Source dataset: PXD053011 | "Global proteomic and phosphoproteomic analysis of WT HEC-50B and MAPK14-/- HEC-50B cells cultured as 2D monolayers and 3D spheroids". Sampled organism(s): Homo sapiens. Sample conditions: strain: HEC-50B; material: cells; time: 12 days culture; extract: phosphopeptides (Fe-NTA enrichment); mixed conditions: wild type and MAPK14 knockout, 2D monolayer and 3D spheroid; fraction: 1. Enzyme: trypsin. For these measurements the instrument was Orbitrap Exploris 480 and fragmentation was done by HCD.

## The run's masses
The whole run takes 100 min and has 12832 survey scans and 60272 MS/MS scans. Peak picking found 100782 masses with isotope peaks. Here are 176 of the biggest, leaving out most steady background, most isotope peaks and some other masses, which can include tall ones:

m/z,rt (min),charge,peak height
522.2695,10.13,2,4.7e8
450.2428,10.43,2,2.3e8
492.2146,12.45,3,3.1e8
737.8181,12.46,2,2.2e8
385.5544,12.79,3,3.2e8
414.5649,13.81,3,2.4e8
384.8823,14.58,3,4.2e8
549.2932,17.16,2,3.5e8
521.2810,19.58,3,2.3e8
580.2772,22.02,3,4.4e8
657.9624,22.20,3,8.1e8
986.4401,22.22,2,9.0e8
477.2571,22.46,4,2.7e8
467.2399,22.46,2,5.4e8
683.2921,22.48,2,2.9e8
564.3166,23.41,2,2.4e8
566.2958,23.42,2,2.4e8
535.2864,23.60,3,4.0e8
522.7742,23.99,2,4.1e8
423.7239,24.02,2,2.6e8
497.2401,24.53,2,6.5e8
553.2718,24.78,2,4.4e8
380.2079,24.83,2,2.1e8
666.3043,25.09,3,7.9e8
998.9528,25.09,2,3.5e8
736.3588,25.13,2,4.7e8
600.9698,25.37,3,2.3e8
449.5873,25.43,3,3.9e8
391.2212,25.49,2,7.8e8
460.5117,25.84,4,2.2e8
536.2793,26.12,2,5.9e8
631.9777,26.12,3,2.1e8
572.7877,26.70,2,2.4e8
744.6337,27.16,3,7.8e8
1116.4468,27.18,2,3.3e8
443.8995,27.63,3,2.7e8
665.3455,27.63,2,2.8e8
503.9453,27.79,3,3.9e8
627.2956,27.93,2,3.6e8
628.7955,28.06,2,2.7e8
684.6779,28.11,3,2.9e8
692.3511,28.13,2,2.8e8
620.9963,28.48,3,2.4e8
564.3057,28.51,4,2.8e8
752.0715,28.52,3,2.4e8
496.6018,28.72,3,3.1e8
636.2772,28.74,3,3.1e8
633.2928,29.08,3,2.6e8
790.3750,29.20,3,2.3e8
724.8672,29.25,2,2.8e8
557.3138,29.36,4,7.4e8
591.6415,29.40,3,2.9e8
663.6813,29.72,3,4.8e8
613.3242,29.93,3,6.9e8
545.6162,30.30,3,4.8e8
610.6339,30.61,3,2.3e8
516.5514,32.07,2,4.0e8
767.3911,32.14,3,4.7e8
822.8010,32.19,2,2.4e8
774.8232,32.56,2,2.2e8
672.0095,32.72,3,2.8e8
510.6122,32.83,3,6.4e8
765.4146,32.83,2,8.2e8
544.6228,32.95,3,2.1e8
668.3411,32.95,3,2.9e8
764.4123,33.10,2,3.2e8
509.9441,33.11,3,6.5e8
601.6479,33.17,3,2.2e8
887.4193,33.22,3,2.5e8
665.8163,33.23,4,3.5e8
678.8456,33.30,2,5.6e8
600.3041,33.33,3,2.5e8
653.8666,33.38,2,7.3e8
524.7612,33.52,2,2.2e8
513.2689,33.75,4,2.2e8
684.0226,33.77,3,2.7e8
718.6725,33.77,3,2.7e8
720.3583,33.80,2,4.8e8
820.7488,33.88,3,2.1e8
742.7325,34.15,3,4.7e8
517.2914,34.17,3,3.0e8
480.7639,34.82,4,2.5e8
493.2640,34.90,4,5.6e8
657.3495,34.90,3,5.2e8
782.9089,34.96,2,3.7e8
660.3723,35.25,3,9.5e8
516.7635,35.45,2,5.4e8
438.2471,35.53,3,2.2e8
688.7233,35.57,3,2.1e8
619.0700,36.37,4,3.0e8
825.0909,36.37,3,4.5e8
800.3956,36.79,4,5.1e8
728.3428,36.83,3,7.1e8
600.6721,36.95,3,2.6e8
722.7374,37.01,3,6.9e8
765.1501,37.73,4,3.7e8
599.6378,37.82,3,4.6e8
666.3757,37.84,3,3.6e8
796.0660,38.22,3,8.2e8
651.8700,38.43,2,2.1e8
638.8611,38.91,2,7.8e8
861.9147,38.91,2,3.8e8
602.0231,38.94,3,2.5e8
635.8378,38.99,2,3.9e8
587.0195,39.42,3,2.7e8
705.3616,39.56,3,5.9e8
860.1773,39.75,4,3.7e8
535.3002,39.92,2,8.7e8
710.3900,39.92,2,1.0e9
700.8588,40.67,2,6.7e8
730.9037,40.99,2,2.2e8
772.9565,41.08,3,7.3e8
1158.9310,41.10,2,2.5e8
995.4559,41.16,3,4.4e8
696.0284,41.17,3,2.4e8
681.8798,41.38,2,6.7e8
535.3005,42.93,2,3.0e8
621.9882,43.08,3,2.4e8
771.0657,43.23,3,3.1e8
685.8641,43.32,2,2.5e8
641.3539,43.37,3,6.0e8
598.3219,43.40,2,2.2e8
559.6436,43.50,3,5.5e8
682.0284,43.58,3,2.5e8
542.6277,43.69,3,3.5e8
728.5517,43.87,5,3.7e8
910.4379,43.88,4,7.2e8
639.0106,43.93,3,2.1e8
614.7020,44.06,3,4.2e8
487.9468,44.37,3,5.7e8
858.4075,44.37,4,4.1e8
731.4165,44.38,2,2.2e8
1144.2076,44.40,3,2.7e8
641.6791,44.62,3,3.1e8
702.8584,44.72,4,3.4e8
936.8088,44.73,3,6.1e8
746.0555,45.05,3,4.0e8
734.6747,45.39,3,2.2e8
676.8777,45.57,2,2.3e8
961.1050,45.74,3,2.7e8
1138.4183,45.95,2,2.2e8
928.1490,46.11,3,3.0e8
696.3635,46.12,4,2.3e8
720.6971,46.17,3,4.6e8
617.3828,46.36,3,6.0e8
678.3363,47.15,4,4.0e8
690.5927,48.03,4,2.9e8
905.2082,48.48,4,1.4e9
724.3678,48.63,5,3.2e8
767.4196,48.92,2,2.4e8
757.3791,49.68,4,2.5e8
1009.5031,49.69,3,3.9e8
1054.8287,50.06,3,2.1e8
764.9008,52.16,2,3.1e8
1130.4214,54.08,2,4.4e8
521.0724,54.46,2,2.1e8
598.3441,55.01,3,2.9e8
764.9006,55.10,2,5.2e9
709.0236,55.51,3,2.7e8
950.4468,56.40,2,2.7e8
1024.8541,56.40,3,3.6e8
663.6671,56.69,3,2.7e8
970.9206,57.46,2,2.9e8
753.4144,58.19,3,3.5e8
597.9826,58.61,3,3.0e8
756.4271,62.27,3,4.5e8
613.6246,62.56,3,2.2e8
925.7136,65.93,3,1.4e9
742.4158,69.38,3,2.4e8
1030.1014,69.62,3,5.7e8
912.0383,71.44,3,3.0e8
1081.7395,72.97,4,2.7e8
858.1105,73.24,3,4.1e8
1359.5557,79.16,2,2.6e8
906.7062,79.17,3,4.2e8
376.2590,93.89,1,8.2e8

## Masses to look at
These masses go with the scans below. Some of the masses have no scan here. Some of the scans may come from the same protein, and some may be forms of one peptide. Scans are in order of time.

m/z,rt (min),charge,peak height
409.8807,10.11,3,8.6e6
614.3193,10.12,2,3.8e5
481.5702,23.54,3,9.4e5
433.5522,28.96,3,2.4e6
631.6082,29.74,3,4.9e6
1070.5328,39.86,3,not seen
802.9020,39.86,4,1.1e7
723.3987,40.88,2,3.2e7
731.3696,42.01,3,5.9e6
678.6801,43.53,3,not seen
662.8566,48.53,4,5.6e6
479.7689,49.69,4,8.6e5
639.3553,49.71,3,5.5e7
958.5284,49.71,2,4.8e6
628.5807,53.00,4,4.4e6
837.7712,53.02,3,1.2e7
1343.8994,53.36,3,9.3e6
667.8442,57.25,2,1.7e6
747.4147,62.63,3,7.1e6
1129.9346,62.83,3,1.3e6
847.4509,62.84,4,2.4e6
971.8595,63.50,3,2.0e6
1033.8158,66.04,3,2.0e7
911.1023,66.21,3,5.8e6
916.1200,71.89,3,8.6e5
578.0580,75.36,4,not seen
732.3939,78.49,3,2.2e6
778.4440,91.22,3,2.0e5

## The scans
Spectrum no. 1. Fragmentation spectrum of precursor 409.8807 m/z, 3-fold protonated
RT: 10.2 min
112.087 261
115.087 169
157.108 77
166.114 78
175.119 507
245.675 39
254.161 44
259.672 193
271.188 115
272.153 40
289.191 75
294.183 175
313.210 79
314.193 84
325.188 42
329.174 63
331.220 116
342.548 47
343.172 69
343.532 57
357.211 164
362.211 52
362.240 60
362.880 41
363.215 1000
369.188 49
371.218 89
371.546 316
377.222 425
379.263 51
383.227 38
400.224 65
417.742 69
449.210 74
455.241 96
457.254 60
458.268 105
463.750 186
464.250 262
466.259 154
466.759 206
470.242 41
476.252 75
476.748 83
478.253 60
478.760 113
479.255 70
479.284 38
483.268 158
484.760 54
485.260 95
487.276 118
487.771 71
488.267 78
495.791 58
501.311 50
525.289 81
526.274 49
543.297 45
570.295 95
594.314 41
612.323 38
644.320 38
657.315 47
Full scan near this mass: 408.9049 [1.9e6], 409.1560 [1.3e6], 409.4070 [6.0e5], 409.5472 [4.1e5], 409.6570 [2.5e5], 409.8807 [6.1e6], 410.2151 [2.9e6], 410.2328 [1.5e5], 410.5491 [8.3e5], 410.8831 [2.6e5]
ID: [TMTpro]-GRS[Phospho]PDRR, 0.99
From: Ribonuclease 3 (DROSHA, Q9NRR4)
Fragment ions:
imm(R-NH3)	112.087
y1-H2O	157.108
y2++	166.114
y1	175.119
b2++	259.672
y4++	272.153
b3-H3PO4++	294.183
y2-H2O	313.210
y2-NH3	314.193
y2	331.220
b3++	343.172
b1	362.240
internal PDR	369.188
precursor-H3PO4+++	377.222
b5-H3PO4++	400.224
b5++	449.210
b2-NH3	501.311
y4-H2O	525.289
y4-NH3	526.274
y4	543.297
y5-H3PO4	612.323

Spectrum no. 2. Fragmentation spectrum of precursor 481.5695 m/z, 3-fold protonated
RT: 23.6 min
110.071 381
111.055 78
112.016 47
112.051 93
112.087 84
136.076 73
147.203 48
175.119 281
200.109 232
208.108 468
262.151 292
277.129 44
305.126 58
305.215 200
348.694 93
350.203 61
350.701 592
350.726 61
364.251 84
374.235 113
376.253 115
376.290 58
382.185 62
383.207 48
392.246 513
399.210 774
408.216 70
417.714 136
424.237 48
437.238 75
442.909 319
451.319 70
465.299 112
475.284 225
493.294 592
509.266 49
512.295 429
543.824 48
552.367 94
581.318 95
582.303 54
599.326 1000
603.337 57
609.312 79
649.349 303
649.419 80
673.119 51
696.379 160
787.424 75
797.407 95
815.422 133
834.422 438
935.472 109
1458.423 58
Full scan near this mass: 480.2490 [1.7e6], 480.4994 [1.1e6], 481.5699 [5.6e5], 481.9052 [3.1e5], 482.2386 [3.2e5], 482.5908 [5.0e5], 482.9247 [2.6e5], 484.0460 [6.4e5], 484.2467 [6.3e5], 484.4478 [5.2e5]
ID: [TMTpro]-STSS[Phospho]PSLHSR, 0.90; or [TMTpro]-STS[Phospho]SPSLHSR, 0.05
These differ only in where the modification sits.
From: Anaphase-promoting complex subunit 1 (ANAPC1, Q9H1A4)
Fragment ions for the first candidate:
imm(H)	110.071
imm(R-NH3)	112.087
y1	175.119
y3++	200.109
y2	262.151
cleaved tag	305.215
y6++	348.694
a1	364.251
y3-NH3	382.185
y7-H3PO4++	383.207
b1	392.246
y3	399.210
a2	465.299
b2-H2O	475.284
b2	493.294
y4	512.295
y5-H2O	581.318
y5-NH3	582.303
y5	599.326
b4-H3PO4	649.349
y6	696.379

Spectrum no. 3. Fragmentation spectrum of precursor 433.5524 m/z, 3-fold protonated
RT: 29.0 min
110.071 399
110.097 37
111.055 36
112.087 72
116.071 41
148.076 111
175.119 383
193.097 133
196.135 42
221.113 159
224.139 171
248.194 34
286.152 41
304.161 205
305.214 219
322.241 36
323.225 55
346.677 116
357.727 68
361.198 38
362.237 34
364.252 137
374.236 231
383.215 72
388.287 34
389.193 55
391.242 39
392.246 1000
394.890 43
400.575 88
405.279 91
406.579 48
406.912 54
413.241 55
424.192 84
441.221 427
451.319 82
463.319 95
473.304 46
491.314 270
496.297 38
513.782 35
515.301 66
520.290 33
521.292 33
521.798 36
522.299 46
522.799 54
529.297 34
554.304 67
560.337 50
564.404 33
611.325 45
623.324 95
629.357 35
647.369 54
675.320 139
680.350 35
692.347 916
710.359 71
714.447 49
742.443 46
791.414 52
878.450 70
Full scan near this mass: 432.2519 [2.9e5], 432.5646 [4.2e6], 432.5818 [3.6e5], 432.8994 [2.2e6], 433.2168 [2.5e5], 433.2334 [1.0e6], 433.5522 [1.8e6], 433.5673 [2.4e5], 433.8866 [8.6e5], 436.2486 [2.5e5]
ID: [TMTpro]-SVSS[Phospho]LHER, 0.75; or [TMTpro]-SVS[Phospho]SLHER, 0.25
These differ only in where the modification sits.
From: Kinesin-like protein KIF1A (KIF1A, Q12756)
Fragment ions for the first candidate:
imm(H)	110.071
imm(R-NH3)	112.087
y1	175.119
y3++	221.113
y2-H2O	286.152
y2	304.161
cleaved tag	305.214
a1	364.252
b1	392.246
y3-NH3	424.192
y3	441.221
a2	463.319
b2-H2O	473.304
b2	491.314
b7-H3PO4++	513.782
y4	554.304
b3-H2O	560.337
y5-H3PO4	623.324
b4-H3PO4	647.369
y6-H3PO4	710.359

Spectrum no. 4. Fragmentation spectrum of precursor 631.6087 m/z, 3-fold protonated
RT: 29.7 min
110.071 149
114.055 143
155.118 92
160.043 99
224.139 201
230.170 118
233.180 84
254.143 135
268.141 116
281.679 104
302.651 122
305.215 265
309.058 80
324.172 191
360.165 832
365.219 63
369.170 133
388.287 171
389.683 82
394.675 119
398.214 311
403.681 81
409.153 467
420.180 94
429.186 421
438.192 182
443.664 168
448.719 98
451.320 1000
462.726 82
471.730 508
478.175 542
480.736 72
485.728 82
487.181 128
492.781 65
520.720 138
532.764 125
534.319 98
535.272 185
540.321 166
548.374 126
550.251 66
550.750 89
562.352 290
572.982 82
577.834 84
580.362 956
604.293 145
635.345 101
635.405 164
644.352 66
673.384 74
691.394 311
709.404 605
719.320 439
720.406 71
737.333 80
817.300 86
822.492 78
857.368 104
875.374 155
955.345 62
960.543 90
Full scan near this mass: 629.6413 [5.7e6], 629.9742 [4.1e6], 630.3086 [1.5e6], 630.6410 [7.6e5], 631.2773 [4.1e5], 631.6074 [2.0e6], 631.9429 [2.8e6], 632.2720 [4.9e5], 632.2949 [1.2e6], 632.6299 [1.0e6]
ID: [Acetyl]-AQRHS[Phospho]DS[Phospho]SLEEK[TMTpro], 0.55; or [Acetyl]-AQRHS[Phospho]DSS[Phospho]LEEK[TMTpro], 0.45
These differ only in where the modification sits.
From: Rho guanine nucleotide exchange factor 16 (ARHGEF16, Q5VV41)
Fragment ions for the first candidate:
imm(H)	110.071
b1	114.055
b4++	268.141
y2-H2O++	281.679
b5-H3PO4++	302.651
cleaved tag	305.215
b6-H3PO4++	360.165
b3	398.214
b6++	409.153
b7-H3PO4++	443.664
y1	451.320
b8-H3PO4++	487.181
b4	535.272
y2-H2O	562.352
y2	580.362
b5-H3PO4	604.293
y3-H2O	691.394
y3	709.404
b6-H3PO4	719.320
b6	817.300
y4	822.492

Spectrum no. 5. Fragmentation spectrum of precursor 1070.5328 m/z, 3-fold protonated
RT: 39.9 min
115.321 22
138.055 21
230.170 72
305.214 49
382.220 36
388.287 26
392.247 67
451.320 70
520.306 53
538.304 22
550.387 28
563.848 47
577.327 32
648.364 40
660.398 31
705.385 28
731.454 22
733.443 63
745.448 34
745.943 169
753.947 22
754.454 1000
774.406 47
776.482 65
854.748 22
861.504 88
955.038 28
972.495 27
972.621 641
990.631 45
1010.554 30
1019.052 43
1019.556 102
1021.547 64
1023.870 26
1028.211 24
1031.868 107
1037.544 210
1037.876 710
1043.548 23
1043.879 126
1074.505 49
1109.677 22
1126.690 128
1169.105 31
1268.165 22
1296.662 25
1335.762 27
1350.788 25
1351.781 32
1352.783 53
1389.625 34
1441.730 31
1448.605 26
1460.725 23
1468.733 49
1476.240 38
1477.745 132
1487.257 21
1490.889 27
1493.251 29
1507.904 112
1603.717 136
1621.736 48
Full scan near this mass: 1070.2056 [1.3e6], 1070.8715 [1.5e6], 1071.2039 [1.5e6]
ID: [TMTpro]-SQGAGS[Phospho]GQDEADVDPQRPPRPEVK[TMTpro] selected as M+1, 0.99
From: Doublecortin domain-containing protein 2 (DCDC2, Q9UHG0)
Fragment ions:
cleaved tag	305.214
internal PQR	382.220
b1	392.247
y1	451.320
b2	520.306
y2	550.387
y7++	563.848
b3	577.327
b4	648.364
b5	705.385
y10-H2O++	745.448
y10-NH3++	745.943
y10++	754.454
b6-H3PO4	774.406
y4	776.482
y12++	861.504
y15++	1019.052
y15++ 13C	1019.556
precursor-H3PO4+++	1037.544
precursor-H3PO4+++ 13C	1037.876
b9-H3PO4	1074.505
y7	1126.690
y18++	1169.105
b12-H3PO4	1389.625
y10-NH3	1490.889
y10	1507.904
b14-H3PO4	1603.717

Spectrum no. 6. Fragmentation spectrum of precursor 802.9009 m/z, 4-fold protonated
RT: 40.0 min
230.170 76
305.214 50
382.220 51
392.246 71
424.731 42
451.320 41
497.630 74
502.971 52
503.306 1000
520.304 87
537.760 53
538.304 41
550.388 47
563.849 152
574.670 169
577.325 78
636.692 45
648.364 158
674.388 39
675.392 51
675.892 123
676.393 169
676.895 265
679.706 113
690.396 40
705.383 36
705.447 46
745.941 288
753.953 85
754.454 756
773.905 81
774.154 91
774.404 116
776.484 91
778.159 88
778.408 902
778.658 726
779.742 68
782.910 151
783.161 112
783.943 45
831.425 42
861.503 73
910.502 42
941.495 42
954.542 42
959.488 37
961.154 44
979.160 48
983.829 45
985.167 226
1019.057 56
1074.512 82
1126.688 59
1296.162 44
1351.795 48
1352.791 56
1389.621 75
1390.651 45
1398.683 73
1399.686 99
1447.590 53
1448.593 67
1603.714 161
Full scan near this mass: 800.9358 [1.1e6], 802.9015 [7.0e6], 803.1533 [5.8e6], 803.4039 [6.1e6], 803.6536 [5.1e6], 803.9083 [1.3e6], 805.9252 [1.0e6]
ID: [TMTpro]-SQGAGS[Phospho]GQDEADVDPQRPPRPEVK[TMTpro], 0.99
From: Doublecortin domain-containing protein 2 (DCDC2, Q9UHG0)
Fragment ions:
cleaved tag	305.214
internal PQR	382.220
b1	392.246
y1	451.320
y10+++	503.306
b2	520.304
y2	550.388
y7++	563.849
y12+++	574.670
b3	577.325
y14+++	636.692
b4	648.364
y15+++	679.706
b5	705.383
y10-NH3++	745.941
y10++	754.454
b6-H3PO4	774.404
y4	776.484
precursor-H3PO4++++	778.408
precursor-H3PO4++++ 13C	778.658
y18+++	779.742
b7-H3PO4	831.425
y12++	861.503
y13-NH3++	910.502
y14++	954.542
b8-H3PO4	959.488
y15++	1019.057
b9-H3PO4	1074.512
y7	1126.688
y22-H3PO4++	1296.162
b12-H3PO4	1389.621
b14-H3PO4	1603.714

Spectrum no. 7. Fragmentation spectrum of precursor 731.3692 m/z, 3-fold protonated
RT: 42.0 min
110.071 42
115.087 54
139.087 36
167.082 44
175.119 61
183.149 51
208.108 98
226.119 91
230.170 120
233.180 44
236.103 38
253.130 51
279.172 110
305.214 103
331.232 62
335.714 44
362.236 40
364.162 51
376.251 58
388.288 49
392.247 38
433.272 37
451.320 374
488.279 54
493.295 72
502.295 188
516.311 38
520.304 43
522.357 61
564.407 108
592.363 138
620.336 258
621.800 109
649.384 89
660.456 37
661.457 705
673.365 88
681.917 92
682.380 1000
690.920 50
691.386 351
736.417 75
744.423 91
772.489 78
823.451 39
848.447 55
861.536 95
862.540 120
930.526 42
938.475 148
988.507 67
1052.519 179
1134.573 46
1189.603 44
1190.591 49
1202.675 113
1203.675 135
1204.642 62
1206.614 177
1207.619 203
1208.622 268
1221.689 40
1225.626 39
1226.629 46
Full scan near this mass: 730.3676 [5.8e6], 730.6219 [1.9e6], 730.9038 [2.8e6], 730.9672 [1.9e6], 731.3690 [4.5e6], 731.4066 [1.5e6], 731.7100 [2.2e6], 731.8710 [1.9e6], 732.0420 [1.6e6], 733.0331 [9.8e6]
ID: [TMTpro]-STVGSSDNSS[Phospho]PQPLK[TMTpro], 0.80; or [TMTpro]-STVGSSDNS[Phospho]SPQPLK[TMTpro], 0.10
These differ only in where the modification sits.
From: Doublecortin domain-containing protein 2 (DCDC2, Q9UHG0)
Fragment ions for the first candidate:
cleaved tag	305.214
y3++	331.232
b1	392.247
y1	451.320
b2	493.295
y2	564.407
b3	592.363
b4	649.384
y3	661.457
b5	736.417
y4-NH3	772.489
b6	823.451
b7	938.475
b8	1052.519

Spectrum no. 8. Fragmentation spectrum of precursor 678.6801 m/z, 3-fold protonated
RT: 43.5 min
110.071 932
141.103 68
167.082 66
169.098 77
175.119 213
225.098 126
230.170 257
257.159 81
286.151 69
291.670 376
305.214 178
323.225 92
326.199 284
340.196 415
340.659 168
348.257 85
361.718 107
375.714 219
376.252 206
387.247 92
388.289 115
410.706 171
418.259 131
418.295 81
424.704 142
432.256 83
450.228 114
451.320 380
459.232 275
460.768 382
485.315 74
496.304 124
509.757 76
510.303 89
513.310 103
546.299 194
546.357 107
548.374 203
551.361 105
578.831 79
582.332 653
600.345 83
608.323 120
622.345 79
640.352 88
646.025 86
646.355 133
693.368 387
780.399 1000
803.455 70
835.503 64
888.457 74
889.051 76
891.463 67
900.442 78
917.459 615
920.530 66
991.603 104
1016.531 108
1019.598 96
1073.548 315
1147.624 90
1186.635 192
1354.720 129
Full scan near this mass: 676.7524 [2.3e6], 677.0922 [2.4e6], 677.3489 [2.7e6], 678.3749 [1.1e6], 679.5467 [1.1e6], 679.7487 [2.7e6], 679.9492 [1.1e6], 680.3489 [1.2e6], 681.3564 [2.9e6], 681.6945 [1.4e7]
ID: [TMTpro]-AHS[Phospho]PALGVHSFSGVQR, 0.99
From: Anaphase-promoting complex subunit 1 (ANAPC1, Q9H1A4)
Fragment ions:
imm(H)	110.071
internal PA-CO	141.103
internal PA	169.098
y1	175.119
internal HS	225.098
b2++	257.159
y2-NH3	286.151
b3-H3PO4++	291.670
cleaved tag	305.214
b4-H3PO4++	340.196
b3++	340.659
a1	348.257
b5-H3PO4++	375.714
b1	376.252
b5++	424.704
b6-H3PO4++	432.256
y8-H2O++	450.228
y8++	459.232
b7-H3PO4++	460.768
a2	485.315
b7++	509.757
b8-H3PO4++	510.303
b2	513.310
y5	546.299
b9-H3PO4++	578.831
b3-H3PO4	582.332
b10-H3PO4++	622.345
precursor-H3PO4+++	646.025
precursor-H3PO4+++ 13C	646.355
y6	693.368
y7	780.399
y8-NH3	900.442
y8	917.459
b7-H3PO4	920.530
y9	1016.531
b8-H3PO4	1019.598
y10	1073.548
y11	1186.635
y13	1354.720

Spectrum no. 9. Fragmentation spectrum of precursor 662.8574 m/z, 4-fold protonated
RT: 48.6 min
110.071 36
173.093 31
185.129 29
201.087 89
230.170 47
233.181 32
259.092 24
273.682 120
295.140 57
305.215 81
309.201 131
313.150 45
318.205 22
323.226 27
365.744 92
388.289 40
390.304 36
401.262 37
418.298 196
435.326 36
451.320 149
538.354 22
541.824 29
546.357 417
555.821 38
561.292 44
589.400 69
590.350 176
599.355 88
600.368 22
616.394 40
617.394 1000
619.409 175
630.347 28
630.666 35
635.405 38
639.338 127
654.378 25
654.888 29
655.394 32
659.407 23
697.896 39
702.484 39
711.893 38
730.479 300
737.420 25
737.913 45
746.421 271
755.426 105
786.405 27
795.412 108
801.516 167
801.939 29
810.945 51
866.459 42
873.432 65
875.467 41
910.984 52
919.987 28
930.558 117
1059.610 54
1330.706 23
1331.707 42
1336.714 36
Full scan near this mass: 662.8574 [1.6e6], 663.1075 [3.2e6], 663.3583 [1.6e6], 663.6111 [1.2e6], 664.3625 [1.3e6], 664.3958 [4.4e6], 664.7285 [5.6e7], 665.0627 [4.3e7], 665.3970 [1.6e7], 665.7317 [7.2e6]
ID: [TMTpro]-LQALAEEPSQPHTRS[Phospho]PAK[TMTpro], 0.98
From: Rho guanine nucleotide exchange factor 16 (ARHGEF16, Q5VV41)
Fragment ions:
imm(H)	110.071
internal AE-CO	173.093
internal AL	185.129
internal AE	201.087
internal EE	259.092
internal PSQ-H2O	295.140
cleaved tag	305.215
internal PSQ	313.150
a1	390.304
b1	418.298
y1	451.320
y7-H3PO4++	541.824
b2	546.357
a3	589.400
y8-H3PO4++	590.350
b3-NH3	600.368
b3	617.394
y3	619.409
y8++	639.338
y9-H3PO4++	654.378
y10-H3PO4++	697.896
a4	702.484
b4	730.479
y11-H3PO4++	746.421
y4	786.405
y11++	795.412
b5	801.516
y12-H3PO4++	810.945
y13-H3PO4++	875.467
y14-H3PO4++	910.984
b6	930.558
b7	1059.610

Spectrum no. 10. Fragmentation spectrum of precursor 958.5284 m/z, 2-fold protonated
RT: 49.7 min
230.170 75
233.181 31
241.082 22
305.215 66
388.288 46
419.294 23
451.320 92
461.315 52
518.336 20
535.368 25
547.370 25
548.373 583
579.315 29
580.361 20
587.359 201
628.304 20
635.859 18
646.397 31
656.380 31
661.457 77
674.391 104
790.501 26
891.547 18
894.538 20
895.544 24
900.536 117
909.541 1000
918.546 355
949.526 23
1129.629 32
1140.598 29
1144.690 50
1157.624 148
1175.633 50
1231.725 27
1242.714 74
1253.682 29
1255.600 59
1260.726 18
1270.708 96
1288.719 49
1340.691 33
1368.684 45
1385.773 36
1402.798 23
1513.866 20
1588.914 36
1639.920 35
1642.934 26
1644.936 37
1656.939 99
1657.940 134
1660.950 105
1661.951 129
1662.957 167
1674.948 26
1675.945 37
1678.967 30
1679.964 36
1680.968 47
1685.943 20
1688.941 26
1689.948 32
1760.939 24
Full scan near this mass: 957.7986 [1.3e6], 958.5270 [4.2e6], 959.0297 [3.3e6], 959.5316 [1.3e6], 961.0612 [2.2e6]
ID: [TMTpro]-RGS[Phospho]SPGSLEIPK[TMTpro], 0.90; or [TMTpro]-RGSS[Phospho]PGSLEIPK[TMTpro], 0.05
These differ only in where the modification sits.
From: Ral GTPase-activating protein subunit alpha-1 (RALGAPA1, Q6GYQ0)
Fragment ions for the first candidate:
cleaved tag	305.215
y1	451.320
b1	461.315
b2	518.336
y2	548.373
b9-H3PO4++	579.315
b3-H3PO4	587.359
b9++	628.304
b10-H3PO4++	635.859
y3	661.457
b4-H3PO4	674.391
y4	790.501
precursor-H3PO4++	909.541
precursor-H2O++	949.526
y8	1144.690
b9-H3PO4	1157.624
y9	1231.725
b9	1255.600
b10-H3PO4	1270.708
a10	1340.691
b10	1368.684

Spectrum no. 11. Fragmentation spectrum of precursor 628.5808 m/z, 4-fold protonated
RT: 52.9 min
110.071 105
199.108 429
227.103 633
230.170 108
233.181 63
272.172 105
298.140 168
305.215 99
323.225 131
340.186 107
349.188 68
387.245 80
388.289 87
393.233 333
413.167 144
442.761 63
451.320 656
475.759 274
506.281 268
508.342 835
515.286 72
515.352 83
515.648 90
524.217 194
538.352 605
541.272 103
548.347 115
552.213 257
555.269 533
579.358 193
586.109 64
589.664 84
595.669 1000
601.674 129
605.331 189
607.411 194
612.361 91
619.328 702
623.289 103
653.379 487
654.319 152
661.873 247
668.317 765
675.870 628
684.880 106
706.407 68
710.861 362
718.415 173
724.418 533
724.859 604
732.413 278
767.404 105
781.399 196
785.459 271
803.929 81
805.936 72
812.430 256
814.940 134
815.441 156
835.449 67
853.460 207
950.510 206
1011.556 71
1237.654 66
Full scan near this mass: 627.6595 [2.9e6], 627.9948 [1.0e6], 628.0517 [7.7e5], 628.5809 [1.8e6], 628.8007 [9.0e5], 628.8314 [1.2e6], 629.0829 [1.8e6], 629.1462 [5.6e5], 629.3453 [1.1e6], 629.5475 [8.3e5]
ID: [TMTpro]-SRPAS[Phospho]PEPELLPEADSK[TMTpro], 0.98
From: Kinesin-like protein KIF1A (KIF1A, Q12756)
Fragment ions:
internal PE-CO	199.108
internal PE	227.103
internal PEA	298.140
cleaved tag	305.215
internal PEL	340.186
b5-H3PO4++	393.233
internal PEAD	413.167
y1	451.320
y6++	475.759
b7-H3PO4++	506.281
y2	538.352
b2	548.347
b7++	555.269
b9-H3PO4++	619.328
y3	653.379
b9++	668.317
b10-H3PO4++	675.870
y4-H2O	706.407
y4	724.418
b10++	724.859
b11-H3PO4++	732.413
b11++	781.399
b5-H3PO4	785.459
y12-H2O++	805.936
y12++	814.940
y12++ 13C	815.441
y5-H2O	835.449
y5	853.460
y6	950.510
b7-H3PO4	1011.556
b9-H3PO4	1237.654

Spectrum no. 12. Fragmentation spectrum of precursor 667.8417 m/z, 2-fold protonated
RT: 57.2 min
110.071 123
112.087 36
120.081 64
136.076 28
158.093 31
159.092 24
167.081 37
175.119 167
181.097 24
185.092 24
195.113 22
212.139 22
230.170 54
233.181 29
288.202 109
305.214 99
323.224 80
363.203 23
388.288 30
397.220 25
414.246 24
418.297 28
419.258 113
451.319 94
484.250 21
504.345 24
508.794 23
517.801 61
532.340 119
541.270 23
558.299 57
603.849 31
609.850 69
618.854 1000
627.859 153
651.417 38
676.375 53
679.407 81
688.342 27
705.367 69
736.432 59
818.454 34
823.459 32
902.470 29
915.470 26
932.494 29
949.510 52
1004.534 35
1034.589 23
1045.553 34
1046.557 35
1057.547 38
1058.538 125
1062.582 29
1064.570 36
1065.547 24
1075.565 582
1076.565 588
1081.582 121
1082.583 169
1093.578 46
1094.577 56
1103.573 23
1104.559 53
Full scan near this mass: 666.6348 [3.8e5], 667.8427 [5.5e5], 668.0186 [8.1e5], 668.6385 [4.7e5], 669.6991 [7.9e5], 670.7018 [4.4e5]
ID: [TMTpro]-NLFGSGS[Phospho]LR, 0.98
From: Kinesin-like protein KIF1A (KIF1A, Q12756)
Fragment ions:
imm(R-NH3)	112.087
imm(F)	120.081
y1-NH3	158.093
y1	175.119
y2	288.202
cleaved tag	305.214
y4-H3PO4	414.246
b1	419.258
a2	504.345
b2	532.340
y6-H3PO4	558.299
precursor-H3PO4++	618.854
a3	651.417
b3	679.407
y7-H3PO4	705.367
b4	736.432
y8-H3PO4	818.454
b5	823.459
b7-H3PO4	949.510
b8-H3PO4	1062.582

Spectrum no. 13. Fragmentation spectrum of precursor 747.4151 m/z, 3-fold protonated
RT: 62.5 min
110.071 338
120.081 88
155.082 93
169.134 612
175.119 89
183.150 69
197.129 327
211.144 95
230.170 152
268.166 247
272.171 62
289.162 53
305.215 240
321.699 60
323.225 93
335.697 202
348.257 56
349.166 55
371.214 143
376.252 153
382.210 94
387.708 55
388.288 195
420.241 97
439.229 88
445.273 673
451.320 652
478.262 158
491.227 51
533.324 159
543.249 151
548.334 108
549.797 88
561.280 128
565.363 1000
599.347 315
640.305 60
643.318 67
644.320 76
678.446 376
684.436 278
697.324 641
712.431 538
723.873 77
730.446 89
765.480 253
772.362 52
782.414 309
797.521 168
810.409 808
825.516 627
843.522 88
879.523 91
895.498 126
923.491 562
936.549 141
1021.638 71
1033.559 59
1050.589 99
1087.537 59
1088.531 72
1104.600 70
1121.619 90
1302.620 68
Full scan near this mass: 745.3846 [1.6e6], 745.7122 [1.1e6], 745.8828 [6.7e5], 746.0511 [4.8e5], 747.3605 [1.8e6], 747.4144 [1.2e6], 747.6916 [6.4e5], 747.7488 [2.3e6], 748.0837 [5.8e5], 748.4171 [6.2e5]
ID: [TMTpro]-AS[Phospho]PGLLPVANGNSLNK[TMTpro], 0.99
From: Myocyte-specific enhancer factor 2D (MEF2D, Q14814)
Fragment ions:
internal PG	155.082
internal PV-CO	169.134
internal LP-CO	183.150
internal PV	197.129
internal LP	211.144
internal PGL	268.166
cleaved tag	305.215
a1	348.257
b1	376.252
internal PVAN	382.210
internal PVANG	439.229
b2-H3PO4	445.273
y1	451.320
b2	543.249
y2-NH3	548.334
y2	565.363
b4-H3PO4	599.347
b3	640.305
y3	678.446
b4	697.324
b5-H3PO4	712.431
y4	765.480
a5	782.414
b5	810.409
b6-H3PO4	825.516
y5	879.523
a6	895.498
b6	923.491
y6	936.549
b8-H3PO4	1021.638
y7-NH3	1033.559
y7	1050.589
y8-NH3	1104.600
y8	1121.619

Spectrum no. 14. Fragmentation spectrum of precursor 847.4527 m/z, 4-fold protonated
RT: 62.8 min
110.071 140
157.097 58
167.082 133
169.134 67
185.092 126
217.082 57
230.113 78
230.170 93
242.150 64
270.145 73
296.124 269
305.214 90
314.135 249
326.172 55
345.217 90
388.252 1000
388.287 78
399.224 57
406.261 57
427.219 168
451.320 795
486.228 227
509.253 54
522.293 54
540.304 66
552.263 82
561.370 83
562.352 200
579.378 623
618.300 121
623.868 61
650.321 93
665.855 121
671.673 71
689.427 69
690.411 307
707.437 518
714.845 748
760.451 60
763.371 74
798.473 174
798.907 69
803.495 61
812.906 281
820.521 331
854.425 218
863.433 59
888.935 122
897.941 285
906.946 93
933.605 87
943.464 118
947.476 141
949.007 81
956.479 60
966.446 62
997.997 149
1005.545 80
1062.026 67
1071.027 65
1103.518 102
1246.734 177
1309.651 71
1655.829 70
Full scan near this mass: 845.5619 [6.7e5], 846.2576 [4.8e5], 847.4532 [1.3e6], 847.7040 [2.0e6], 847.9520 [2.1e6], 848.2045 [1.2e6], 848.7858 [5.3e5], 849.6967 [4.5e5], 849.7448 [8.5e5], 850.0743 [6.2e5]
ID: [TMTpro]-T[Phospho]PPTANHPVEPVTSVTQPSELLQQK[TMTpro], 0.90; or [TMTpro]-TPPT[Phospho]ANHPVEPVTSVTQPSELLQQK[TMTpro], 0.10
These differ only in where the modification sits.
From: Protein transport protein Sec24B (SEC24B, O95487)
Fragment ions for the first candidate:
imm(H)	110.071
internal PS-CO	157.097
internal PS-H2O	167.082
internal PS	185.092
internal SE	217.082
internal TQ	230.113
internal LQ	242.150
internal PTA	270.145
internal PSE-H2O	296.124
cleaved tag	305.214
internal PSE	314.135
internal PVE	326.172
internal EPVT	427.219
y1	451.320
b1	486.228
internal PVEPV	522.293
internal PSELL	540.304
b7++	552.263
y2-H2O	561.370
y2-NH3	562.352
y2	579.378
internal PPTANH	618.300
y8++	623.868
b9++	650.321
b10-H3PO4++	665.855
y3-H2O	689.427
y3-NH3	690.411
y3	707.437
b10++	714.845
b11++	763.371
y4-NH3	803.495
b12++	812.906
y4	820.521
b13-H2O++	854.425
b13++	863.433
b14-H2O++	897.941
b14++	906.946
y5	933.605
b15-H2O++	947.476
b15++	956.479
b16-H2O++	997.997
b7-H3PO4	1005.545
b17-H2O++	1062.026
b17++	1071.027
b7	1103.518
y8	1246.734

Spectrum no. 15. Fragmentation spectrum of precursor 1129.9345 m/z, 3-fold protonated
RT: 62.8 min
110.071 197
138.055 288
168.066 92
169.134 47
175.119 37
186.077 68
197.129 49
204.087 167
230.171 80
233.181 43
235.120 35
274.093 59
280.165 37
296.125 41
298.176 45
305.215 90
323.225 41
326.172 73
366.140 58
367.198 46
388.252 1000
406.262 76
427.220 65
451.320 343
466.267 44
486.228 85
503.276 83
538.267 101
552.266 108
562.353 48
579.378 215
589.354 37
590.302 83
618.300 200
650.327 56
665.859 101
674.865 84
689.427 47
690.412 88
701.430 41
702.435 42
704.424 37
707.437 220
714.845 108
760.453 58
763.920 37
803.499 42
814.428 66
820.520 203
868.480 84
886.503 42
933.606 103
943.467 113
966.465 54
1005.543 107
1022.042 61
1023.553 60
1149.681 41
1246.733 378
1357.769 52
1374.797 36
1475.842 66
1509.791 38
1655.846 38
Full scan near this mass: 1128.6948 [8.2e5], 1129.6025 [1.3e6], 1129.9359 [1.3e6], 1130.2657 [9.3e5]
ID: [TMTpro]-T[Phospho]PPTANHPVEPVTSVTQPSELLQQK[TMTpro] selected as M+1, 0.95
From: Protein transport protein Sec24B (SEC24B, O95487)
Fragment ions:
imm(H)	110.071
internal PV-CO	169.134
internal PV	197.129
internal HP	235.120
internal PVT-H2O	280.165
internal PVT	298.176
cleaved tag	305.215
internal PVE	326.172
internal PPTA	367.198
internal EPVT	427.220
y1	451.320
b1	486.228
b7-H3PO4++	503.276
b7++	552.266
y2-NH3	562.353
y2	579.378
internal PPTANH	618.300
b9++	650.327
b10-H3PO4++	665.859
y3-H2O	689.427
y3-NH3	690.412
y3	707.437
b10++	714.845
b12-H3PO4++	763.920
y4-NH3	803.499
y4	820.520
b6-H3PO4	868.480
y5	933.606
b6	966.465
b7-H3PO4	1005.543
b17-H3PO4++	1022.042
y7	1149.681
y8	1246.733
y9-NH3	1357.769
y9	1374.797
y10	1475.842

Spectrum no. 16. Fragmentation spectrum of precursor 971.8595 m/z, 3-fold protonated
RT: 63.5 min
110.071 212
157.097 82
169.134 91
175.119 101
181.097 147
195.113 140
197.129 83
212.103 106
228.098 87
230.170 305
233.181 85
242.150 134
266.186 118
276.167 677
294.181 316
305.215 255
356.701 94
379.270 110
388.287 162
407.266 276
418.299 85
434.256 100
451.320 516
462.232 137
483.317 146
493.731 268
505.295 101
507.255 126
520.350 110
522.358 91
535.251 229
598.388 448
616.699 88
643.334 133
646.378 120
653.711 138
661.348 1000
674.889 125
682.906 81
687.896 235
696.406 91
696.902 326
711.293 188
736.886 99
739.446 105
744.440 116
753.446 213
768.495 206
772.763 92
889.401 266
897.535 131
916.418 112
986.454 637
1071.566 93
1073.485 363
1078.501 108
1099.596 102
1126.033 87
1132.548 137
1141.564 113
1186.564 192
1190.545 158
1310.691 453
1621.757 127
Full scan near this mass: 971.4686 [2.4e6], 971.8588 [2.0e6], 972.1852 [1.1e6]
ID: [TMTpro]-LK[TMTpro]N[Deamidated]S[Phospho]QETIPNSDEGIFK[TMTpro], 0.85
From: Doublecortin domain-containing protein 2 (DCDC2, Q9UHG0)
Fragment ions:
cleaved tag	305.215
b1	418.299
y1	451.320
b3++	483.317
y2	598.388
b6-H3PO4++	646.378
b7-H3PO4++	696.902
b7-H2O++	736.886
b8-H3PO4++	753.446
y4	768.495
y5	897.535
y7	1099.596
y9	1310.691

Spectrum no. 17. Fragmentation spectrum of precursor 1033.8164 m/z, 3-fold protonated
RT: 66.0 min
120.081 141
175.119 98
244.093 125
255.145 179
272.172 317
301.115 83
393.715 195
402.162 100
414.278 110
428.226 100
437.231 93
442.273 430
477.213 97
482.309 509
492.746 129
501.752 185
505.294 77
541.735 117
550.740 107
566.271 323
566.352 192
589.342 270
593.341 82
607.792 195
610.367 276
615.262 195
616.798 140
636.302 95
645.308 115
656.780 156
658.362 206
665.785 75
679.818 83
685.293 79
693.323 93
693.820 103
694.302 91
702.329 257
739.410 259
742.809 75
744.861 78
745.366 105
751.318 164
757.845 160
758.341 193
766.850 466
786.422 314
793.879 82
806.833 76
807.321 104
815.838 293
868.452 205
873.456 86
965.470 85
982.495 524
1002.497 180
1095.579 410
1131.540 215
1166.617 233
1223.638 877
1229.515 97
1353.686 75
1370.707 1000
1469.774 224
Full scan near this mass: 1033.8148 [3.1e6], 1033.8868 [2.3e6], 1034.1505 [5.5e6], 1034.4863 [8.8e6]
ID: [TMTpro]-HFS[Phospho]QSEETGNEVFGALNEEQPLPR, 0.90; or [TMTpro]-HFSQS[Phospho]EETGNEVFGALNEEQPLPR, 0.05
These differ only in where the modification sits.
From: Ral GTPase-activating protein subunit alpha-1 (RALGAPA1, Q6GYQ0)
Fragment ions for the first candidate:
imm(F)	120.081
y1	175.119
internal NE	244.093
y2-NH3	255.145
y2	272.172
internal GNE	301.115
b4-H3PO4++	393.715
internal ETGN	402.162
a1	414.278
b5-H3PO4++	437.231
b1	442.273
b5-H2O++	477.213
y4	482.309
b6-H3PO4++	501.752
b6-H2O++	541.735
b6++	550.740
b7-H3PO4++	566.271
b2	589.342
y5-NH3	593.341
y5	610.367
b7++	615.262
b8-H3PO4++	616.798
b9-H3PO4++	645.308
b8-H2O++	656.780
b3-H3PO4	658.362
b8++	665.785
b9-H2O++	685.293
b9++	694.302
b10-H3PO4++	702.329
y6	739.410
b10-NH3++	742.809
b10++	751.318
b11-H3PO4++	766.850
b4-H3PO4	786.422
b11-H2O++	806.833
b11-NH3++	807.321
b11++	815.838
y7	868.452
b5-H3PO4	873.456
y8-NH3	965.470
y8	982.495
b6-H3PO4	1002.497
y9	1095.579
b7-H3PO4	1131.540
y10	1166.617
y11	1223.638
b7	1229.515
y12-NH3	1353.686
y12	1370.707
y13	1469.774

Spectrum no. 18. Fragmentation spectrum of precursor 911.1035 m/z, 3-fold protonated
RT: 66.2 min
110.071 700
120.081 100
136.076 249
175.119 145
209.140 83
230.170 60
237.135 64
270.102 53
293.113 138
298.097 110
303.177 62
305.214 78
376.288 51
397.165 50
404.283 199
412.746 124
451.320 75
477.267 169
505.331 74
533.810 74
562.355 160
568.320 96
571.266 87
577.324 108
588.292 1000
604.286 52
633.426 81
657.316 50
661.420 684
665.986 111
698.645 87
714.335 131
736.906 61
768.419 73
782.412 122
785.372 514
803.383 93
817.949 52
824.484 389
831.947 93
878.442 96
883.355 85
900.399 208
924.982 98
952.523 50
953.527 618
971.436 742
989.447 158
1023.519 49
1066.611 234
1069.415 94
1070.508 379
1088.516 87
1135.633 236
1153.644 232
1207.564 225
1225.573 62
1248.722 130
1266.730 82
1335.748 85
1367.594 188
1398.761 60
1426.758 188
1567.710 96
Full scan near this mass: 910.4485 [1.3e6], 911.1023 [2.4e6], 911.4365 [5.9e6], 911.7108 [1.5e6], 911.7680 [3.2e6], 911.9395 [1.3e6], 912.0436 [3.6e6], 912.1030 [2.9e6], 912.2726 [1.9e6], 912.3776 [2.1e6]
ID: [TMTpro]-VTGVYELSLC[Carbamidomethyl]HVADAGS[Phospho]PGMQR, 0.99
From: Kinesin-like protein KIF1A (KIF1A, Q12756)
Fragment ions:
imm(H)	110.071
imm(Y)	136.076
y1	175.119
internal HV-CO	209.140
internal HV	237.135
internal C[Carbamidomethyl]H-CO	270.102
internal YE	293.113
internal C[Carbamidomethyl]H	298.097
y2	303.177
cleaved tag	305.214
a1	376.288
internal C[Carbamidomethyl]HV	397.165
b1	404.283
b2	505.331
b3	562.355
y5-NH3	571.266
y5	588.292
y12-H3PO4++	604.286
a4	633.426
y6-H3PO4	657.316
b4	661.420
y7-H3PO4	714.335
b11++	782.412
y8-H3PO4	785.372
b5	824.484
b12++	831.947
precursor-H3PO4+++	878.442
y8	883.355
y9-H3PO4	900.399
b14++	924.982
b6	953.527
y10-H3PO4	971.436
b17-H3PO4++	1023.519
b7	1066.611
y10	1069.415
y11-H3PO4	1070.508
b8-H2O	1135.633
b8	1153.644
y12-H3PO4	1207.564
b9-H2O	1248.722
b9	1266.730
y13-H3PO4	1367.594
a10	1398.761
b10	1426.758
y15-H3PO4	1567.710

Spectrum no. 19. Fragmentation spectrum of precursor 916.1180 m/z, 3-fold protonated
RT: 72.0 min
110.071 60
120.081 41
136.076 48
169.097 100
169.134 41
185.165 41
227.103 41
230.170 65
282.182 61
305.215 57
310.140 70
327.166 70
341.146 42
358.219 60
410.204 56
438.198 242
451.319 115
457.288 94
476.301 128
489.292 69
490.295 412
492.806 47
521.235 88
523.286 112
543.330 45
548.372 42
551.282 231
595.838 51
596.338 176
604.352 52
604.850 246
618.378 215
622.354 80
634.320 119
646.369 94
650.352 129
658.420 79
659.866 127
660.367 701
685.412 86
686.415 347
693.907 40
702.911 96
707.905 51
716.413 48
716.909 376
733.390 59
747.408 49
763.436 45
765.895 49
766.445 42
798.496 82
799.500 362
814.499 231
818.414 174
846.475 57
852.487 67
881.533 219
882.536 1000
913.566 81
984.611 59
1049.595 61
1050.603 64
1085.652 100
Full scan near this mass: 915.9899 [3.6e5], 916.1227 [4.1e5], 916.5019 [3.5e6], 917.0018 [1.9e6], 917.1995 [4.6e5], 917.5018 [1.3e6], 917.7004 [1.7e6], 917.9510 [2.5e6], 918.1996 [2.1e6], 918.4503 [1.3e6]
ID: [TMTpro]-LAEPVVATPALVAAAPTS[Phospho]PDHS[Phospho]PA, 0.40; or [TMTpro]-LAEPVVATPALVAAAPT[Phospho]SPDHS[Phospho]PA, 0.10; or [TMTpro]-LAEPVVATPALVAAAPT[Phospho]S[Phospho]PDHSPA, 0.05
These differ only in where the modification sits.
From: Voltage-dependent calcium channel beta subunit-associated regulatory protein (CBARP, Q8N350), if the peptide is right
Fragment ions for the first candidate:
imm(H)	110.071
y2-H2O	169.097
cleaved tag	305.215
b3	618.378
b5	814.499
b6	913.566
b7	984.611
b8	1085.652

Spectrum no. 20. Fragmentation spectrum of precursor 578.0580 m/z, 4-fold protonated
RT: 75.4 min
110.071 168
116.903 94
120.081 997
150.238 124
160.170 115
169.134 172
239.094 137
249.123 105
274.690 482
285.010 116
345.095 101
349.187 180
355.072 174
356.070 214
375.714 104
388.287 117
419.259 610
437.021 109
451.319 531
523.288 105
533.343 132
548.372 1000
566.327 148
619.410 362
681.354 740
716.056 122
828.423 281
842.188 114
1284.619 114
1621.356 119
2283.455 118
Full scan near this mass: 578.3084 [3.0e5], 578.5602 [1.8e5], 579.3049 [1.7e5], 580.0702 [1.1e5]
ID: [TMTpro]-NFDFEGSLS[Phospho]PVIAPK[TMTpro], 0.70; or [TMTpro]-NFDFEGS[Phospho]LSPVIAPK[TMTpro], 0.25
These differ only in where the modification sits.
From: Anaphase-promoting complex subunit 1 (ANAPC1, Q9H1A4)
Fragment ions for the first candidate:
imm(F)	120.081
y2++	274.690
b1	419.259
y1	451.319
y2	548.372
b2	566.327
y3	619.410
b3	681.354
b4	828.423

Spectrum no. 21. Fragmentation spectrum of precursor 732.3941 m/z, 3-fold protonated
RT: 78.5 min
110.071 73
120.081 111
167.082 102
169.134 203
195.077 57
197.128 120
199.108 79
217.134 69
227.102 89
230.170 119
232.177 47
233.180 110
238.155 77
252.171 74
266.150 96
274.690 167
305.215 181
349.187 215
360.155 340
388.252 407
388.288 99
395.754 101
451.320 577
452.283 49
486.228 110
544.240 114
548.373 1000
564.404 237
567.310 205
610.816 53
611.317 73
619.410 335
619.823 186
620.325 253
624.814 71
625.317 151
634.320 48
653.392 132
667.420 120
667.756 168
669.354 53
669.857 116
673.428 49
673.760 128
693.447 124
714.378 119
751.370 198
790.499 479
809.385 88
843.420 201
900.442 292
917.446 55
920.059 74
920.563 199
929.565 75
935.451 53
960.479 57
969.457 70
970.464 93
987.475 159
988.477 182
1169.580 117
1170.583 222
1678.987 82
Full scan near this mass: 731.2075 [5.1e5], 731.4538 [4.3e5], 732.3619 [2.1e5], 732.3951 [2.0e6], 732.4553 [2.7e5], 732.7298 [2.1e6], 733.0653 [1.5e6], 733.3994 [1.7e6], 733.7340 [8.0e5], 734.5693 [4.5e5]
ID: [TMTpro]-FDFEGSLS[Phospho]PVIAPK[TMTpro], 0.99
From: Anaphase-promoting complex subunit 1 (ANAPC1, Q9H1A4)
Fragment ions:
imm(F)	120.081
y2++	274.690
cleaved tag	305.215
y1	451.320
b1	452.283
y2	548.373
b2	567.310
y3	619.410
b3	714.378
b4	843.420
b5	900.442
b6-H2O	969.457
b6	987.475
b6 13C	988.477
b8-H3PO4	1169.580

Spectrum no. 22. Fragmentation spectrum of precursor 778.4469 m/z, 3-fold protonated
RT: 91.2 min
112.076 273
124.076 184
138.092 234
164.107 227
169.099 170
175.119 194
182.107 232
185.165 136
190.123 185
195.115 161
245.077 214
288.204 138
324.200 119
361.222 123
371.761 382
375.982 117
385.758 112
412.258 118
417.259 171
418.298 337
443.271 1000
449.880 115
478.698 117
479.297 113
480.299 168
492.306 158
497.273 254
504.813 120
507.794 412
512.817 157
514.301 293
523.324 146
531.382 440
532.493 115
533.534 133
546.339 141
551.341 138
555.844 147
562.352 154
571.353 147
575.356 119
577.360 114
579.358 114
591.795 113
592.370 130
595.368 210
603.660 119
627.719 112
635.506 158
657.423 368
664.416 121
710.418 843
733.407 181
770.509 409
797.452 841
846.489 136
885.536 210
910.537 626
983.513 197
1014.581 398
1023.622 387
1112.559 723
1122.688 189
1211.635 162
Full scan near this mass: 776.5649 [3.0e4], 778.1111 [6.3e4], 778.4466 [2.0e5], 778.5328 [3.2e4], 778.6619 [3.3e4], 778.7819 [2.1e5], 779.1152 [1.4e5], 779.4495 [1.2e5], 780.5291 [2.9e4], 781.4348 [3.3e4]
ID: [TMTpro]-LLGS[Phospho]LDEVVLLSPVPELR, 0.90
From: Anaphase-promoting complex subunit 1 (ANAPC1, Q9H1A4)
Fragment ions:
y1	175.119
internal DE	245.077
y2	288.204
b1	418.298
y4-NH3	497.273
y4	514.301
b2	531.382
b4-H3PO4	657.423
y6	710.418
b5-H3PO4	770.509
y7	797.452
b6-H3PO4	885.536
y8	910.537
b6	983.513
b7-H3PO4	1014.581
y9	1023.622
b7	1112.559
y10	1122.688
b8	1211.635

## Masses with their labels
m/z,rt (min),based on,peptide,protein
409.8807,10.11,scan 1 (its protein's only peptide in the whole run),[TMTpro]-GRS[Phospho]PDRR,DROSHA (rests on one peptide)
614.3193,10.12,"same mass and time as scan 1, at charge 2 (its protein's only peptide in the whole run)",[TMTpro]-GRS[Phospho]PDRR,DROSHA (rests on one peptide)
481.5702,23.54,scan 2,[TMTpro]-STSS[Phospho]PSLHSR (site uncertain),ANAPC1
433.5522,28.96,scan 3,[TMTpro]-SVSS[Phospho]LHER (site uncertain),KIF1A
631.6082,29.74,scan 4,[Acetyl]-AQRHS[Phospho]DS[Phospho]SLEEK[TMTpro] (site uncertain),ARHGEF16
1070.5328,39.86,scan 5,[TMTpro]-SQGAGS[Phospho]GQDEADVDPQRPPRPEVK[TMTpro] selected as M+1,DCDC2
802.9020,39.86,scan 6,[TMTpro]-SQGAGS[Phospho]GQDEADVDPQRPPRPEVK[TMTpro],DCDC2
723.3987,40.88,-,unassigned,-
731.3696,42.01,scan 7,[TMTpro]-STVGSSDNSS[Phospho]PQPLK[TMTpro] (site uncertain),DCDC2
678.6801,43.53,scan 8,[TMTpro]-AHS[Phospho]PALGVHSFSGVQR,ANAPC1
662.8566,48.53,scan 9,[TMTpro]-LQALAEEPSQPHTRS[Phospho]PAK[TMTpro],ARHGEF16
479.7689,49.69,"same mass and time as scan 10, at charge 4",[TMTpro]-RGS[Phospho]SPGSLEIPK[TMTpro] (site uncertain),RALGAPA1
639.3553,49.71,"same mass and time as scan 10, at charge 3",[TMTpro]-RGS[Phospho]SPGSLEIPK[TMTpro] (site uncertain),RALGAPA1
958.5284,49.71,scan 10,[TMTpro]-RGS[Phospho]SPGSLEIPK[TMTpro] (site uncertain),RALGAPA1
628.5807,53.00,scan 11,[TMTpro]-SRPAS[Phospho]PEPELLPEADSK[TMTpro],KIF1A
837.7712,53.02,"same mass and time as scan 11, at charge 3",[TMTpro]-SRPAS[Phospho]PEPELLPEADSK[TMTpro],KIF1A
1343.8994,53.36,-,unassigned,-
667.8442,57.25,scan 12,[TMTpro]-NLFGSGS[Phospho]LR,KIF1A
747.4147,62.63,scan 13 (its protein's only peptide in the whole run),[TMTpro]-AS[Phospho]PGLLPVANGNSLNK[TMTpro],MEF2D (rests on one peptide)
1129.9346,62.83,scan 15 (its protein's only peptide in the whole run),[TMTpro]-T[Phospho]PPTANHPVEPVTSVTQPSELLQQK[TMTpro] selected as M+1,SEC24B (rests on one peptide)
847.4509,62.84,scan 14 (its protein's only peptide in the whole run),[TMTpro]-T[Phospho]PPTANHPVEPVTSVTQPSELLQQK[TMTpro] (site uncertain),SEC24B (rests on one peptide)
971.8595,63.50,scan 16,[TMTpro]-LK[TMTpro]N[Deamidated]S[Phospho]QETIPNSDEGIFK[TMTpro],DCDC2
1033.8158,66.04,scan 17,[TMTpro]-HFS[Phospho]QSEETGNEVFGALNEEQPLPR (site uncertain),RALGAPA1
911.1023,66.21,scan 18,[TMTpro]-VTGVYELSLC[Carbamidomethyl]HVADAGS[Phospho]PGMQR,KIF1A
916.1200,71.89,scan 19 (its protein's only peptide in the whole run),[TMTpro]-LAEPVVATPALVAAAPTS[Phospho]PDHS[Phospho]PA (only a guess),"CBARP, if the peptide is right (rests on one peptide)"
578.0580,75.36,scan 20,[TMTpro]-NFDFEGSLS[Phospho]PVIAPK[TMTpro] (site uncertain),ANAPC1
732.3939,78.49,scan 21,[TMTpro]-FDFEGSLS[Phospho]PVIAPK[TMTpro],ANAPC1
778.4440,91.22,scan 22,[TMTpro]-LLGS[Phospho]LDEVVLLSPVPELR,ANAPC1

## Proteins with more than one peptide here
- Scans 2, 8, 20, 21 and 22: 5 peptides of Anaphase-promoting complex subunit 1 (ANAPC1, Q9H1A4). These scans cover residues 331-340, 353-368, 544-561 and 680-694 of its 1944 residues.
- Scans 3, 11, 12 and 18: 4 peptides of Kinesin-like protein KIF1A (KIF1A, Q12756). These scans cover residues 416-423, 1306-1314, 1321-1342 and 1528-1544 of its 1690 residues.
- Scans 4 and 9: 2 peptides of Rho guanine nucleotide exchange factor 16 (ARHGEF16, Q5VV41). These scans cover residues 2-13 and 177-194 of its 709 residues.
- Scans 5, 6, 7 and 16: 3 peptides of Doublecortin domain-containing protein 2 (DCDC2, Q9UHG0). These scans cover residues 261-275, 297-313 and 433-456 of its 476 residues.
- Scans 10 and 17: 2 peptides of Ral GTPase-activating protein subunit alpha-1 (RALGAPA1, Q6GYQ0). These scans cover residues 771-794 and 858-869 of its 2036 residues.